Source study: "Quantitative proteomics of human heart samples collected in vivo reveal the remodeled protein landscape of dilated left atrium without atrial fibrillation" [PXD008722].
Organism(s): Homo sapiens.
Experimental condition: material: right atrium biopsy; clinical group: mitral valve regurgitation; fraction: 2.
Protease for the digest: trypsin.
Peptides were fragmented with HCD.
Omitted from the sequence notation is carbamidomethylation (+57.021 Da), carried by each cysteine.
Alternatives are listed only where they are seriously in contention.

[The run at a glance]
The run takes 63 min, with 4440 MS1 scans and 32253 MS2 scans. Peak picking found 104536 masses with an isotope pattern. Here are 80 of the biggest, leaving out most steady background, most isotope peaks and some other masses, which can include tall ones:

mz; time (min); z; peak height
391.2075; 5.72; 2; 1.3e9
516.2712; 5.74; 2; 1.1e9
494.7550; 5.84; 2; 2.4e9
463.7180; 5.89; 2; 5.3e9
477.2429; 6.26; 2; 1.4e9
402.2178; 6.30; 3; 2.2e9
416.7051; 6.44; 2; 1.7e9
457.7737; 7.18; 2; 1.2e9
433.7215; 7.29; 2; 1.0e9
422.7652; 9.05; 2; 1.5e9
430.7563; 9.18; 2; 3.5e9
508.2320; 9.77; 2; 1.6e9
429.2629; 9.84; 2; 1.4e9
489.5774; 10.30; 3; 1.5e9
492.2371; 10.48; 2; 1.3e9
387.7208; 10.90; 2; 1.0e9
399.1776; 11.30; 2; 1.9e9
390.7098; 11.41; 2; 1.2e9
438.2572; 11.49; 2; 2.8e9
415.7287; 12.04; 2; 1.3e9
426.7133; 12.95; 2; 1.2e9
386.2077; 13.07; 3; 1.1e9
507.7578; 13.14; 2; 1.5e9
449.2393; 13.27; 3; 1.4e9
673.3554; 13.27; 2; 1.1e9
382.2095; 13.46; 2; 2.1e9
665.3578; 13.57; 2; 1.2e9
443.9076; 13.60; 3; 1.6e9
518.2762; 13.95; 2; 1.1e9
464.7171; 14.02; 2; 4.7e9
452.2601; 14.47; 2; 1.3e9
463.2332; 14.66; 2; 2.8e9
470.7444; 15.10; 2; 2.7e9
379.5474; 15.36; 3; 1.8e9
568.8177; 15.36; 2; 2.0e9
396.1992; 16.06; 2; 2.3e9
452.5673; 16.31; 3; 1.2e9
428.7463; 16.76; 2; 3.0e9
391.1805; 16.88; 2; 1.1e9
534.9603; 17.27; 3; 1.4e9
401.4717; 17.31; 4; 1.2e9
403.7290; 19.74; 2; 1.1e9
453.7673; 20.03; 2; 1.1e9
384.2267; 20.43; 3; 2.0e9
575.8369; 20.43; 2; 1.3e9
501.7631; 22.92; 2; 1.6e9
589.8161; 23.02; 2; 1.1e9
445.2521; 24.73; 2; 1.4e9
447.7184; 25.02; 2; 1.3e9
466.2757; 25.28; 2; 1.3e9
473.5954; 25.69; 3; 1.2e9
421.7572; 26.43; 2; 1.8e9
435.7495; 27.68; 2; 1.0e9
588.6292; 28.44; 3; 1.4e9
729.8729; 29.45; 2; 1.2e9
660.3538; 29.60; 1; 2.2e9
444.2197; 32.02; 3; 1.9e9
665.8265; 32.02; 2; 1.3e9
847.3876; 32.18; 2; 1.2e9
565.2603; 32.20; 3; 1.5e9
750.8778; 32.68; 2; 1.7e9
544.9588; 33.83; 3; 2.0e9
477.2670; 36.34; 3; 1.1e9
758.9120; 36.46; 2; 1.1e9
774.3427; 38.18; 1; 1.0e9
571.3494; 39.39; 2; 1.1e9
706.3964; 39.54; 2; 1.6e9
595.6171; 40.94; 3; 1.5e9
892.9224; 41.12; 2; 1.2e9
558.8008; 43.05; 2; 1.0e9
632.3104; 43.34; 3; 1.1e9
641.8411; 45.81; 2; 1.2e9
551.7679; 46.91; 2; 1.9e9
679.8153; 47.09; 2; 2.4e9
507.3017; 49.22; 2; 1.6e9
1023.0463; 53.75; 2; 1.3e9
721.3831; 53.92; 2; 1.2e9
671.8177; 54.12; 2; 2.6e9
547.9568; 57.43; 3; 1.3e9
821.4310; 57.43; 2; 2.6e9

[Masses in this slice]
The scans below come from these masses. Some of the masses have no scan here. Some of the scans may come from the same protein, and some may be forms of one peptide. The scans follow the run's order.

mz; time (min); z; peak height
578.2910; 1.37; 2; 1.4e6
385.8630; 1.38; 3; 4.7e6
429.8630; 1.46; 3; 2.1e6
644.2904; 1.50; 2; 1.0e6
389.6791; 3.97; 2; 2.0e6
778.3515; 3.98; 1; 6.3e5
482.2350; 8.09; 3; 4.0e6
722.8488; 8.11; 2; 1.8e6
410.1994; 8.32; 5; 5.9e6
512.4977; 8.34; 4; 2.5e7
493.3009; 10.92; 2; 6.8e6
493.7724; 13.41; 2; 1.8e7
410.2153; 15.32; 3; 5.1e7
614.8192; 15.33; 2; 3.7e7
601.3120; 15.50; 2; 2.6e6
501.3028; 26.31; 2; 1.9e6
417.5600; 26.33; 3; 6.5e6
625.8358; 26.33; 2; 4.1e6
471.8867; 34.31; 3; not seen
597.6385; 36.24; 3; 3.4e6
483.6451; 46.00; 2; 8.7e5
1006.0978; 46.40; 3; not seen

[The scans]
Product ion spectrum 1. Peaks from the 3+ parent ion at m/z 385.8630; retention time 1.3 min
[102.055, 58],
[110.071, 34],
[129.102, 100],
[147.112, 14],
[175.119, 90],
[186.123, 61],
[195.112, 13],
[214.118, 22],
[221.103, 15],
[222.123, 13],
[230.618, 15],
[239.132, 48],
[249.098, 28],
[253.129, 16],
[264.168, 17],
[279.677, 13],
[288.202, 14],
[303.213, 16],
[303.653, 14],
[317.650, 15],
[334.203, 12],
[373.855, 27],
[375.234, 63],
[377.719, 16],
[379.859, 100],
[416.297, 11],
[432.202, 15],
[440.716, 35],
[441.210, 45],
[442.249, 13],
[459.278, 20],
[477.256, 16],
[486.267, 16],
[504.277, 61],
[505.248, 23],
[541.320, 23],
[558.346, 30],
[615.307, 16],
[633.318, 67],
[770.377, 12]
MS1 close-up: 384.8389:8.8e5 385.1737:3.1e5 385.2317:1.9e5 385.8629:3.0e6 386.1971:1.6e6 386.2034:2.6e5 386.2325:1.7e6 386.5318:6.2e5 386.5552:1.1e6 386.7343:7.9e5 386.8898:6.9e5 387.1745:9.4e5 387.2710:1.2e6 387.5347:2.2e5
Assignments: precursor-18^3 (379.859), y1 (175.119), y5 (633.318), y3 (375.234), y4 (504.277), a1 (102.055), y7-17^2 (441.210), y7-18^2 (440.716), immonium H (110.071), b4-18 (505.248), y4-18 (486.267), b4-18^2 (253.129), y5-18 (615.307), b5-18^2 (317.650), y2 (288.202), y6 (770.377)
Ranking: {"EKQHEESLR": "very strong"}
Protein: Uveal autoantigen with coiled-coil domains and ankyrin repeats (UACA, Q9BZF9)

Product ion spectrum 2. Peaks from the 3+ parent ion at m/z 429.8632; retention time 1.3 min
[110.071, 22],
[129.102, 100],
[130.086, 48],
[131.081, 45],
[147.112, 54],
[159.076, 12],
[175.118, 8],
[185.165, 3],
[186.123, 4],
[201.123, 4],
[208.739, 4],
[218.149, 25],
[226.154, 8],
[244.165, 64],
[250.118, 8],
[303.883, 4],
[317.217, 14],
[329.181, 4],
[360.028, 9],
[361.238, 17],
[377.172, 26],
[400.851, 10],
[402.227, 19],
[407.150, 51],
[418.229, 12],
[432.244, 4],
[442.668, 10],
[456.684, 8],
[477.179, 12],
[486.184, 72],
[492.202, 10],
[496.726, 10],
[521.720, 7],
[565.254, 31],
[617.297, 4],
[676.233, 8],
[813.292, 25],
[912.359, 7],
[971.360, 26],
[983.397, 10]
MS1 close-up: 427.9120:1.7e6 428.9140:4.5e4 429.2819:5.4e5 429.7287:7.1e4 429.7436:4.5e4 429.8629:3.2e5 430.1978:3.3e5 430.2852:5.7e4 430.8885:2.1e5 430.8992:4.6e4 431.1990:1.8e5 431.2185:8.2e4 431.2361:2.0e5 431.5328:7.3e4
Assignments: y1-18 (129.102), b8^2 (486.184), y1 (147.112), y1-17 (130.086), a2 (131.081), y9^2 (565.254), b8 (971.360), y9^3 (377.172), y2 (218.149), immonium H (110.071), y3 (317.217), b2 (159.076), b8-18^2 (477.179), y10^3 (400.851), y8^2 (496.726), y2-17 (201.123), y4 (432.244)
Ranking: {"SAHRDCEDVAK": "very strong"}
Protein: Armadillo repeat-containing protein 6 (ARMC6, Q6NXE6)

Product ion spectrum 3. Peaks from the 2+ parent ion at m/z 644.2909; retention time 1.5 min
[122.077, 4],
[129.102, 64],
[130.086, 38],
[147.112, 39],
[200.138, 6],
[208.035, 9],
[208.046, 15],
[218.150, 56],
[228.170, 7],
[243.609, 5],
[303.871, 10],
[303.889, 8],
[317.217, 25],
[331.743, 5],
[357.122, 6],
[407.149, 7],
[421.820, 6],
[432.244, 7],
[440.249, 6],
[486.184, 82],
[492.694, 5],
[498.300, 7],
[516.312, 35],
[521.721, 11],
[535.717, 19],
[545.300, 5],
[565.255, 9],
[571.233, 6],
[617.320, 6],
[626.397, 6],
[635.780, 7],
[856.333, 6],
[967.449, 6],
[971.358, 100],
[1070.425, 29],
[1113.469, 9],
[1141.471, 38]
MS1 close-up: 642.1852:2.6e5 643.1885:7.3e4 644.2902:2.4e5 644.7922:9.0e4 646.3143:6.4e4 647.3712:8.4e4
Same neutral mass as scan 2, in a different charge state and at about the same time. Shared peaks include that scan's b8, b8^2, y1, y2, y3, y4 and y9^2.
Assignments: b8 (971.358), b8^2 (486.184), y1-18 (129.102), y2 (218.150), y1 (147.112), y1-17 (130.086), b10 (1141.471), b9 (1070.425), y3 (317.217), b9^2 (535.717), a10 (1113.469), y9^2 (565.255), precursor-17^2 (635.780), y4 (432.244), b10^2 (571.233), b7 (856.333), y2-18 (200.138)
Ranking: {"SAHRDCEDVAK": "very strong"}
Protein: Armadillo repeat-containing protein 6 (ARMC6, Q6NXE6)

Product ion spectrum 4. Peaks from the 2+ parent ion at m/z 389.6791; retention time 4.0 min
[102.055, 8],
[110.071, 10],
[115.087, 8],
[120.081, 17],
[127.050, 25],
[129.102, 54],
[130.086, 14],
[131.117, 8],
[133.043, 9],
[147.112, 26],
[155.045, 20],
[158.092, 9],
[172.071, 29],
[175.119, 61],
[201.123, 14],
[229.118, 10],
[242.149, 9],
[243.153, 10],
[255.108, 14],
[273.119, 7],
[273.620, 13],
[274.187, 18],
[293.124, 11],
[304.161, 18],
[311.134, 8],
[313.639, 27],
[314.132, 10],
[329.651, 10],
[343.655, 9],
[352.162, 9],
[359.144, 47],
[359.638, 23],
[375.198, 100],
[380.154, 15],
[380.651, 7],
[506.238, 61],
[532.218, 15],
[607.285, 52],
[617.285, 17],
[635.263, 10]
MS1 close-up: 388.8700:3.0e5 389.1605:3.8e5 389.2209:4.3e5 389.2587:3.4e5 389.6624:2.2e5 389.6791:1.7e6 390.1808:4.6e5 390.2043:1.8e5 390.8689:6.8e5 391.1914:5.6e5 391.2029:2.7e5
Assignments: y3 (375.198), y4 (506.238), y1 (175.119), y5 (607.285), b2 (172.071), b2-17 (155.045), y2 (304.161), b3-18 (255.108), y6-18^2 (352.162), y1-17 (158.092), immonium E (102.055), b3 (273.119)
Ranking: {"GNTMAER": "very strong"}
Protein: Dystrobrevin alpha (DTNA, Q9Y4J8)

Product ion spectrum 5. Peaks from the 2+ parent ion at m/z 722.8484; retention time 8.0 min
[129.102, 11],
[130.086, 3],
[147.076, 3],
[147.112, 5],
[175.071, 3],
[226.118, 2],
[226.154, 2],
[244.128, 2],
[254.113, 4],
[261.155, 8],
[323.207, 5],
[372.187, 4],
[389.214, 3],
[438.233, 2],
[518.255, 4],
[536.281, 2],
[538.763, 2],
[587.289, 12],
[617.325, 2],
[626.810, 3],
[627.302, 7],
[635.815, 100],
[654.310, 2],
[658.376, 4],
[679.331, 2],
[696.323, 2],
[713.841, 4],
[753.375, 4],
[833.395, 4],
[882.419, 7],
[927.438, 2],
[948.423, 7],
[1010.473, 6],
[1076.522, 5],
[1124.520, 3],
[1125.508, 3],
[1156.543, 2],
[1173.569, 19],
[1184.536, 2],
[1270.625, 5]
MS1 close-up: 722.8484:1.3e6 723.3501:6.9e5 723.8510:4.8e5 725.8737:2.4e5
Assignments: y11^2 (635.815), y10 (1173.569), y10^2 (587.289), y1-18 (129.102), y2 (261.155), y11-17^2 (627.302), y8 (948.423), internal-PPK (323.207), y9 (1076.522), y11 (1270.625), y1 (147.112), y7 (833.395), precursor-18^2 (713.841), y4 (518.255), b3-18 (254.113), y3-17 (372.187), y11-18^2 (626.810), a2 (147.076), y3 (389.214), b2 (175.071), y1-17 (130.086), y12^2 (679.331), internal-PK (226.154), a3 (244.128), y5 (617.325), internal-PPKD (438.233), b9 (927.438), y9^2 (538.763), y10-17 (1156.543), internal-PPKDSE (654.310), b11 (1184.536)
Ranking: {"SSPPKDSEVEQNK": "very strong"}
Protein: Dystrobrevin alpha (DTNA, Q9Y4J8)

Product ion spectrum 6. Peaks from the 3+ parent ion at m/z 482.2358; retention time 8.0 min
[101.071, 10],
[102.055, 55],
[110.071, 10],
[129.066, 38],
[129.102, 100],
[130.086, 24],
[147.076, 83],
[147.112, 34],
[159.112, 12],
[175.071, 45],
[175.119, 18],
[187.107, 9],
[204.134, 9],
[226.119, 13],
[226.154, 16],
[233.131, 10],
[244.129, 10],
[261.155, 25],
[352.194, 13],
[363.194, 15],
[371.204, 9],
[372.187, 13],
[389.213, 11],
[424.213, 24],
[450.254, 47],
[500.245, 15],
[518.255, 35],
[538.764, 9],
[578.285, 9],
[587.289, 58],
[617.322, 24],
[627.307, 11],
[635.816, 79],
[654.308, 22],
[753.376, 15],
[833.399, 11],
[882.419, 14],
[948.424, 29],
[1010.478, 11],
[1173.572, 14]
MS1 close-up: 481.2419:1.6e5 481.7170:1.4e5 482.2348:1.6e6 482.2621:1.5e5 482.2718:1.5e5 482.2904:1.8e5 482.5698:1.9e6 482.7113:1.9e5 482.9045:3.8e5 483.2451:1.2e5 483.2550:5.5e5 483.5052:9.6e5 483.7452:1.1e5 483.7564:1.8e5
Same neutral mass as scan 5, at another charge and at about the same time. Recurring here: scan 5's y4, y5, y7, y8, y9^2, y10, y10^2 and y11^2.
Assignments: y1-18 (129.102), a2 (147.076), y11^2 (635.816), y10^2 (587.289), immonium E (102.055), b2 (175.071), y4 (518.255), y1 (147.112), y8 (948.424), y2 (261.155), y1-17 (130.086), y11^3 (424.213), y5 (617.322), internal-PPKDSE (654.308), internal-PK (226.154), y4-18 (500.245), y10 (1173.572), y3-17 (372.187), y3 (389.213), y7 (833.399), y11-17^2 (627.307), immonium Q (101.071), a3 (244.129), y3-18 (371.204), y9^2 (538.764), y10-18^2 (578.285)
Ranking: {"SSPPKDSEVEQNK": "very strong"}
Protein: Dystrobrevin alpha (DTNA, Q9Y4J8)

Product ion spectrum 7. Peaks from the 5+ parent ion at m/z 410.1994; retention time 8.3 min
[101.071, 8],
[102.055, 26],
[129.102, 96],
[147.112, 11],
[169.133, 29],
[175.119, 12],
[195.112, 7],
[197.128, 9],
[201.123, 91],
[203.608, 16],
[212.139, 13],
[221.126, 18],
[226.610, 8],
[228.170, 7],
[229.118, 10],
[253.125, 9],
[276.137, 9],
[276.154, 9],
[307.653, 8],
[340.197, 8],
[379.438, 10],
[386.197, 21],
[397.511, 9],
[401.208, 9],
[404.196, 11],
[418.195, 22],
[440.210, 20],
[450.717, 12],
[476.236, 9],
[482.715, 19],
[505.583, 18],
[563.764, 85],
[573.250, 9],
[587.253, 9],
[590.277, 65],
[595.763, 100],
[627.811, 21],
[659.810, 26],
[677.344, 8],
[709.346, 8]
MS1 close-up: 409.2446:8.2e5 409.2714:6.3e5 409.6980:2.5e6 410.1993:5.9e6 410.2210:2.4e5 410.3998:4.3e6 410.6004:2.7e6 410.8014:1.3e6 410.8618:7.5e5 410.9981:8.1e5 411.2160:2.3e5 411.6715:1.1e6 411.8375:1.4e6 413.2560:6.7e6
Assignments: y10^2 (595.763), y10-64^2 (563.764), y11^2 (659.810), immonium E (102.055), y7^2 (418.195), y11-64^2 (627.811), y7-64^2 (386.197), y11^3 (440.210), y8^2 (482.715), y13^3 (505.583), b2-64 (212.139), y8-64^2 (450.717), y1 (175.119), b3 (404.196), b2 (276.137), y10^3 (397.511), y10-17^2 (587.253), y12^2 (709.346), immonium Q (101.071), b3-64 (340.197), y12-64^2 (677.344)
Ranking: {"M(+15.99)KQEPVKPEEGRDM(+15.99)ANR": "very strong"}
Protein: Transforming protein RhoA (RHOA, P61586)

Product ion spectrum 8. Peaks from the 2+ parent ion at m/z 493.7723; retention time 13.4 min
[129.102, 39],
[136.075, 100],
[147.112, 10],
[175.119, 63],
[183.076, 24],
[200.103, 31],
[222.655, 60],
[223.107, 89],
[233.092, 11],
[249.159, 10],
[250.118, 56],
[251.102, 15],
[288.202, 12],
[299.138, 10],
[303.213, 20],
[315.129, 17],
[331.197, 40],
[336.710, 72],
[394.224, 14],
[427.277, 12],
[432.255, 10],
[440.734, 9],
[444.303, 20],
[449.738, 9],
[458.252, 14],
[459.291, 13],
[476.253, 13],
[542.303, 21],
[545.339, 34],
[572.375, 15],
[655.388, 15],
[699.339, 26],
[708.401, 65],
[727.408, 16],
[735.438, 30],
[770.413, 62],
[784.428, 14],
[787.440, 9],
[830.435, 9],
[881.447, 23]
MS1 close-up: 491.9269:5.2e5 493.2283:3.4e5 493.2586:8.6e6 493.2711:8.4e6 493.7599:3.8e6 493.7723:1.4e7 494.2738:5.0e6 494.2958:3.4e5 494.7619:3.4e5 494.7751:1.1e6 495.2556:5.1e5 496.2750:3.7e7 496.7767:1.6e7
Assignments: y5^2 (336.710), y1 (175.119), y6-17 (770.413), b2 (200.103), b6 (699.339), b2-17 (183.076), y4-17 (542.303), y3 (444.303), b3 (315.129), y5-17 (655.388), y7^2 (458.252), y6^2 (394.224), y3-17 (427.277), y2 (288.202), y6 (787.440), y7-17^2 (449.738)
Ranking: {"AQDLDRIR": "very strong"}
Protein: Dystrobrevin alpha (DTNA, Q9Y4J8)

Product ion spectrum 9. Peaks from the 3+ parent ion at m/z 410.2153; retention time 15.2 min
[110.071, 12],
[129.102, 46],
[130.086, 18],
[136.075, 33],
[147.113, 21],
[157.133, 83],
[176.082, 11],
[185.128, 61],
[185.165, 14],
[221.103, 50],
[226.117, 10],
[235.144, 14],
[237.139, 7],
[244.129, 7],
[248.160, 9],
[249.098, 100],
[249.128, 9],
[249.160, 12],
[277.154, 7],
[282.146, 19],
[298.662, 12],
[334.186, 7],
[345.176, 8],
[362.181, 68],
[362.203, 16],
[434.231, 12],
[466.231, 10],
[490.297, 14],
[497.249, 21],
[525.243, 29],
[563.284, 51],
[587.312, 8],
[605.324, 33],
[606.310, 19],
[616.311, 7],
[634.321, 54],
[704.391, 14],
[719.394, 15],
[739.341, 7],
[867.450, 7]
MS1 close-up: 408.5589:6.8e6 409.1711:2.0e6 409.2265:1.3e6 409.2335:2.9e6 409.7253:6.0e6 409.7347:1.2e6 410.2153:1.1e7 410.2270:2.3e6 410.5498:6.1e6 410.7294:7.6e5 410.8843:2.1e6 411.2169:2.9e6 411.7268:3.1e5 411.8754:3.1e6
Assignments: b2 (249.098), b3 (362.181), a2 (221.103), y1-18 (129.102), immonium Y (136.075), y5 (605.324), b4 (525.243), y1 (147.113), a4 (497.249), y1-17 (130.086), y3 (362.203), y4 (490.297), y6 (704.391), internal-LY-28 (249.160), immonium H (110.071), y7^2 (434.231), y2 (248.160), y5-18 (587.312), y3-17 (345.176), a3 (334.186), internal-LY (277.154), y4-17^2 (237.139), internal-DK (244.129), b6 (739.341)
Ranking: {"(-17.03)-QHLYVDKNTK": "very strong"}
Protein: Succinate--CoA ligase [ADP/GDP-forming] subunit alpha, mitochondrial (SUCLG1, P53597)

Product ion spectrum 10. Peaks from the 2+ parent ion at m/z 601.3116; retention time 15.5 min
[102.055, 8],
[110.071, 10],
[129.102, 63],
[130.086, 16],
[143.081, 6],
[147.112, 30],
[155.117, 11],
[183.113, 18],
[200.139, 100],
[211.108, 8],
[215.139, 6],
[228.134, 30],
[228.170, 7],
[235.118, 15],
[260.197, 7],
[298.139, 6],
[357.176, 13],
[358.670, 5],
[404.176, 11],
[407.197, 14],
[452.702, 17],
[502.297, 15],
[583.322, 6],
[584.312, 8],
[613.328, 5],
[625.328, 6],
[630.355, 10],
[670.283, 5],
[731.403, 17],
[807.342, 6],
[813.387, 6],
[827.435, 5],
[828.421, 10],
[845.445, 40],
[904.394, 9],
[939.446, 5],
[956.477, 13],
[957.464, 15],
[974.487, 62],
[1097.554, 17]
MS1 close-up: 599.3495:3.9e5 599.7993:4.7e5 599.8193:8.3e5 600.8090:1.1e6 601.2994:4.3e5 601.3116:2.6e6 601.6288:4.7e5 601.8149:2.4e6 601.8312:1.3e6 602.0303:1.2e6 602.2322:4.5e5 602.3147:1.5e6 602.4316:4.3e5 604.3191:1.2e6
Assignments: a2 (200.139), y1-18 (129.102), y8 (974.487), y7 (845.445), y1 (147.112), b2 (228.134), y6 (731.403), y1-17 (130.086), y4 (502.297), y8-17 (957.464), b3 (357.176), y8-18 (956.477), y5 (630.355), y7-17 (828.421), b2-17 (211.108), immonium E (102.055), y2 (260.197), y7-18 (827.435), y5-17 (613.328)
Ranking: {"NLENTQNQIK": "very strong"}
Protein: Uveal autoantigen with coiled-coil domains and ankyrin repeats (UACA, Q9BZF9)

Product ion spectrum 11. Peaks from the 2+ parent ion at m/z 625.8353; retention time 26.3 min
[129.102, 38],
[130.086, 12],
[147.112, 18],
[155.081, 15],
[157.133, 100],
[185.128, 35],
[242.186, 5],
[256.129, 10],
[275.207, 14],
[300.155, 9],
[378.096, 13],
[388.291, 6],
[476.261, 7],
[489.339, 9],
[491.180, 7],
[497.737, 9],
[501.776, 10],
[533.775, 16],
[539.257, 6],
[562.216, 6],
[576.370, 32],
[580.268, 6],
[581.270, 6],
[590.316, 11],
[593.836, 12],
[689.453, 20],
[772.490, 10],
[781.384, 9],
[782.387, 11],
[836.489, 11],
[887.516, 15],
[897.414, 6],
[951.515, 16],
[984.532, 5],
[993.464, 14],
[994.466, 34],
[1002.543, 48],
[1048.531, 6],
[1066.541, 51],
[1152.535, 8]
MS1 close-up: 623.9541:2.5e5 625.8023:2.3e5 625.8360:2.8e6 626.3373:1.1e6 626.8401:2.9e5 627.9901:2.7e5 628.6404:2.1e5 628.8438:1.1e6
Assignments: a2 (157.133), y9 (1066.541), y9-64 (1002.543), y1-18 (129.102), b2 (185.128), y5 (576.370), y6 (689.453), y1 (147.112), y8 (951.515), y9^2 (533.775), y8-64 (887.516), y2 (275.207), internal-DDM(+15.99) (378.096), precursor-64^2 (593.836), y1-17 (130.086), y7 (836.489), y10^2 (590.316), y9-64^2 (501.776), y7-64 (772.490), b3 (300.155), y4 (489.339), internal-LDDM(+15.99) (491.180), y8^2 (476.261), y3 (388.291), y9-18 (1048.531), b5 (562.216), internal-LK (242.186)
Ranking: {"ALDDM(+15.99)ISTLKK": "very strong"}
Protein: T-complex protein 1 subunit gamma (CCT3, P49368)

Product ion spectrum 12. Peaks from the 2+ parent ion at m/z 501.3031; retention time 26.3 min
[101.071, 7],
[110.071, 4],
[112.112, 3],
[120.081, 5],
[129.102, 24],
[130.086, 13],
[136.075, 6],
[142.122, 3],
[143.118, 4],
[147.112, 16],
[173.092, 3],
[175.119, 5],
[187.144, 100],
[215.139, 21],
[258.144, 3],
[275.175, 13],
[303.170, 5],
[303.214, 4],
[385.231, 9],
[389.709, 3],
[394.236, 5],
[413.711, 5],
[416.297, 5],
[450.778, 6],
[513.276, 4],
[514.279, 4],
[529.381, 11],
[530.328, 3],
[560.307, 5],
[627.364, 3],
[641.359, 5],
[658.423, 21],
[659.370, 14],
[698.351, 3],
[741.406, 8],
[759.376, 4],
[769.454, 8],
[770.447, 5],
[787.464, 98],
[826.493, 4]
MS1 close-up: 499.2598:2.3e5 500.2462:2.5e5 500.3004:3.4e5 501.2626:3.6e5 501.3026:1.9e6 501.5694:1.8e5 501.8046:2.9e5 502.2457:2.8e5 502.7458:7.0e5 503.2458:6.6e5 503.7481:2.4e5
Assignments: a2 (187.144), y6 (787.464), y5 (658.423), b2 (215.139), y4 (529.381), y6-18^2 (385.231), y6-18 (769.454), y7^2 (450.778), y1 (175.119), y6^2 (394.236), internal-EK (258.144)
Ranking: {"TIEEKILR": "strong"}
Protein: Dynein axonemal heavy chain 6 (DNAH6, Q9C0G6)

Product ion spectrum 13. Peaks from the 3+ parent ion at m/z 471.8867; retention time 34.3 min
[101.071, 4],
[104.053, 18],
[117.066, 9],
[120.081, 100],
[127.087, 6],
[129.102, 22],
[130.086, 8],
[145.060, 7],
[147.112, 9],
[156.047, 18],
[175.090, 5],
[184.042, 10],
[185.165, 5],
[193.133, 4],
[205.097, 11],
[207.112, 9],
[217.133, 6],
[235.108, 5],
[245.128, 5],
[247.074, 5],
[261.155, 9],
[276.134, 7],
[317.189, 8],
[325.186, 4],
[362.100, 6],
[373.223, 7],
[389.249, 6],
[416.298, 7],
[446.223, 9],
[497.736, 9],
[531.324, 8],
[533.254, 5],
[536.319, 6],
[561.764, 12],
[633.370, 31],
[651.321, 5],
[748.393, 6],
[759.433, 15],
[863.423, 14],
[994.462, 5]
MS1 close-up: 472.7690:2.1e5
Assignments: immonium F (120.081), y5 (633.370), y1-18 (129.102), immonium M (104.053), y7 (863.423), y10^2 (561.764), internal-FG (205.097), y1 (147.112), y2 (261.155), y8^2 (497.736), a2 (117.066), internal-SF-28 (207.112), y5^2 (317.189), y1-17 (130.086), internal-PFK (373.223), internal-FGA (276.134), b2 (145.060), internal-MDD (362.100), y6 (748.393), internal-PF-28 (217.133), y4 (536.319), y3 (389.249), internal-SF (235.108), y8 (994.462), internal-MD (247.074), internal-PF (245.128), y9^2 (533.254)
Ranking: {"GSFGAMDDPFKNK": "very strong"}
Protein: Epidermal growth factor receptor substrate 15-like 1 (EPS15L1, Q9UBC2)

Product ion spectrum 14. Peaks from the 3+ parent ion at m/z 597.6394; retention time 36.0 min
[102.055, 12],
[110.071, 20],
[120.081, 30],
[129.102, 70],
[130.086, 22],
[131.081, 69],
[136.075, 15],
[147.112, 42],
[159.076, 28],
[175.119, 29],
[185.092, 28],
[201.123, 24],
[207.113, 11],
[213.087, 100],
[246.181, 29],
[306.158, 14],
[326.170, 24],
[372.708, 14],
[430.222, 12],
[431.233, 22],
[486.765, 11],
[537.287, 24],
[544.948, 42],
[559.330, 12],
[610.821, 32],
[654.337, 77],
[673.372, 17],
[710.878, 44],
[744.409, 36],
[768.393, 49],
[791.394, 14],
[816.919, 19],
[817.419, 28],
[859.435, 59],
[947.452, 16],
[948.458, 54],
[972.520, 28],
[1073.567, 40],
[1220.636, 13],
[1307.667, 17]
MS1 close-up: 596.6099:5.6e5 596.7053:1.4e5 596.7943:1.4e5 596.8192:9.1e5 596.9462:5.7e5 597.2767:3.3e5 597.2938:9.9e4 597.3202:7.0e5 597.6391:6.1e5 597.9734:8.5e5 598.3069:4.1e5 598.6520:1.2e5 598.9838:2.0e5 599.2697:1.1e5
Assignments: internal-PD (213.087), y11^2 (654.337), a2 (131.081), y7 (859.435), y13^2 (768.393), y12^2 (710.878), y14^3 (544.948), y9 (1073.567), y6 (744.409), y10^2 (610.821), immonium F (120.081), y1 (175.119), b2 (159.076), y14^2+i (817.419), internal-PD-28 (185.092), y8 (972.520), y9^2 (537.287), internal-PDI (326.170), internal-IS (201.123), y3 (431.233), y14^2 (816.919), y11 (1307.667), y5 (673.372), y6^2 (372.708), y10 (1220.636), y4 (559.330), y7^2 (430.222), y8^2 (486.765)
Ranking: {"SAPDISFTIDANKQQR": "very strong"}
Protein: Dystrobrevin alpha (DTNA, Q9Y4J8)

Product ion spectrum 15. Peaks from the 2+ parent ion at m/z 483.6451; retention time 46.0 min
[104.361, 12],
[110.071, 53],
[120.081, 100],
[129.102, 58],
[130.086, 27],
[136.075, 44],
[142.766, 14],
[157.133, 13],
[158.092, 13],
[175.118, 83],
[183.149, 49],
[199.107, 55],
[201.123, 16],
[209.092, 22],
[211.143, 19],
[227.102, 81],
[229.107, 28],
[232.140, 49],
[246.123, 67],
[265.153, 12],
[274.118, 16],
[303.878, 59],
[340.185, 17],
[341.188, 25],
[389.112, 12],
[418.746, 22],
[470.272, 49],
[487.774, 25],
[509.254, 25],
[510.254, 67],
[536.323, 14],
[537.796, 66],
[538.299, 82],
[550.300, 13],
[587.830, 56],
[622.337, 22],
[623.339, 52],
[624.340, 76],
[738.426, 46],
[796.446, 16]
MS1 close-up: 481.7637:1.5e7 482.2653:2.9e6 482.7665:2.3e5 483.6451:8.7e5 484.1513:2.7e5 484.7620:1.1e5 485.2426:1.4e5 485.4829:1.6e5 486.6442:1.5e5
Assignments: no ion series assigned
Ranking: no peptide assigned

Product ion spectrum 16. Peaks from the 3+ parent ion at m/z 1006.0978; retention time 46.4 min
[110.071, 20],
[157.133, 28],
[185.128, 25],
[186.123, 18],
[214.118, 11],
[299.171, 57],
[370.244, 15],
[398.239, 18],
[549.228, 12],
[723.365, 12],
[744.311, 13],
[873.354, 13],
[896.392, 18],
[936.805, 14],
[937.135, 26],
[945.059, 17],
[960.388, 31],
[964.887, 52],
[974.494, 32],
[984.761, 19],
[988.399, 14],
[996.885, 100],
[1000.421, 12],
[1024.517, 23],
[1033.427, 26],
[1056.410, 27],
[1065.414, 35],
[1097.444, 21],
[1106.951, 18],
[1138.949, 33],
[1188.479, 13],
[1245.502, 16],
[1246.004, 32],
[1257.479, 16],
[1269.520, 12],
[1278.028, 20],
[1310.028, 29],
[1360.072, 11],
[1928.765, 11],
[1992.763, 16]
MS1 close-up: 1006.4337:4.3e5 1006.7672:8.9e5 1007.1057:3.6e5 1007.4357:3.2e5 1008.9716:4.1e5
Assignments: y16^2 (996.885), b3 (299.171), y16-64^2 (964.887), y17^2 (1065.414), y18^2 (1138.949), y20^2+i (1246.004), y8 (960.388), y21^2 (1310.028), a2 (157.133), y17-18^2 (1056.410), b2 (185.128), b9 (1024.517), y9 (1097.444), y21-64^2 (1278.028), immonium H (110.071), precursor-64^3 (984.761), internal-NV-28 (186.123), y18-64^2 (1106.951), y8-64 (896.392), b4 (398.239), y20^2 (1245.502), y16 (1992.763), y10 (1257.479), a4 (370.244), y6 (744.311), y19^2 (1188.479), y7 (873.354), y9^2 (549.228), precursor-17^3 (1000.421), b7-17 (723.365), y16-64 (1928.765), internal-NV (214.118)
Ranking: {"LANVENVFHPVECSYCHSESMM(+15.99)GFR": "weak", "LANVENVFHPVECSYCHSESM(+15.99)MGFR": "weak"}
Protein: Dystrobrevin alpha (DTNA, Q9Y4J8)

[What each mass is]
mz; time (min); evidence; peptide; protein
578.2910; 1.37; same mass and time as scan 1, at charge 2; EKQHEESLR; UACA
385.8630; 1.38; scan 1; EKQHEESLR; UACA
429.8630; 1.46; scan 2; SAHRDCEDVAK; ARMC6
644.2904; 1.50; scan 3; SAHRDCEDVAK; ARMC6
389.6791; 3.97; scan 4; GNTMAER; DTNA
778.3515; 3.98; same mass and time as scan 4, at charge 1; GNTMAER; DTNA
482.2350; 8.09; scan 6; SSPPKDSEVEQNK; DTNA
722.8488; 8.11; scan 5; SSPPKDSEVEQNK; DTNA
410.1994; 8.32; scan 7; M(+15.99)KQEPVKPEEGRDM(+15.99)ANR; RHOA
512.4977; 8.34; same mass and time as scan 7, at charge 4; M(+15.99)KQEPVKPEEGRDM(+15.99)ANR; RHOA
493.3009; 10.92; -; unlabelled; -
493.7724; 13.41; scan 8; AQDLDRIR; DTNA
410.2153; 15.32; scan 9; (-17.03)-QHLYVDKNTK; SUCLG1
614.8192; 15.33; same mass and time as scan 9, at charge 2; (-17.03)-QHLYVDKNTK; SUCLG1
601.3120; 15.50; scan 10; NLENTQNQIK; UACA
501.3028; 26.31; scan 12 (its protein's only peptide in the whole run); TIEEKILR; DNAH6 (rests on one peptide)
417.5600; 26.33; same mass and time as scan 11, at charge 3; ALDDM(+15.99)ISTLKK; CCT3
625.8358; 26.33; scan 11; ALDDM(+15.99)ISTLKK; CCT3
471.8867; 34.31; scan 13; GSFGAMDDPFKNK; EPS15L1
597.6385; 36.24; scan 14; SAPDISFTIDANKQQR; DTNA
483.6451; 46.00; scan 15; unlabelled; -
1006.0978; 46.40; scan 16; LANVENVFHPVECSYCHSESMM(+15.99)GFR (site uncertain); DTNA

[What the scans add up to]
- Scans 1 and 10: 2 peptides of Uveal autoantigen with coiled-coil domains and ankyrin repeats (UACA, Q9BZF9). These scans cover residues 356-364 and 910-919 of its 1416 residues.
- Scans 4, 5, 6, 8, 14 and 16: 5 peptides of Dystrobrevin alpha (DTNA, Q9Y4J8). These scans cover residues 9-15, 24-31, 231-255, 365-377 and 458-473 of its 743 residues.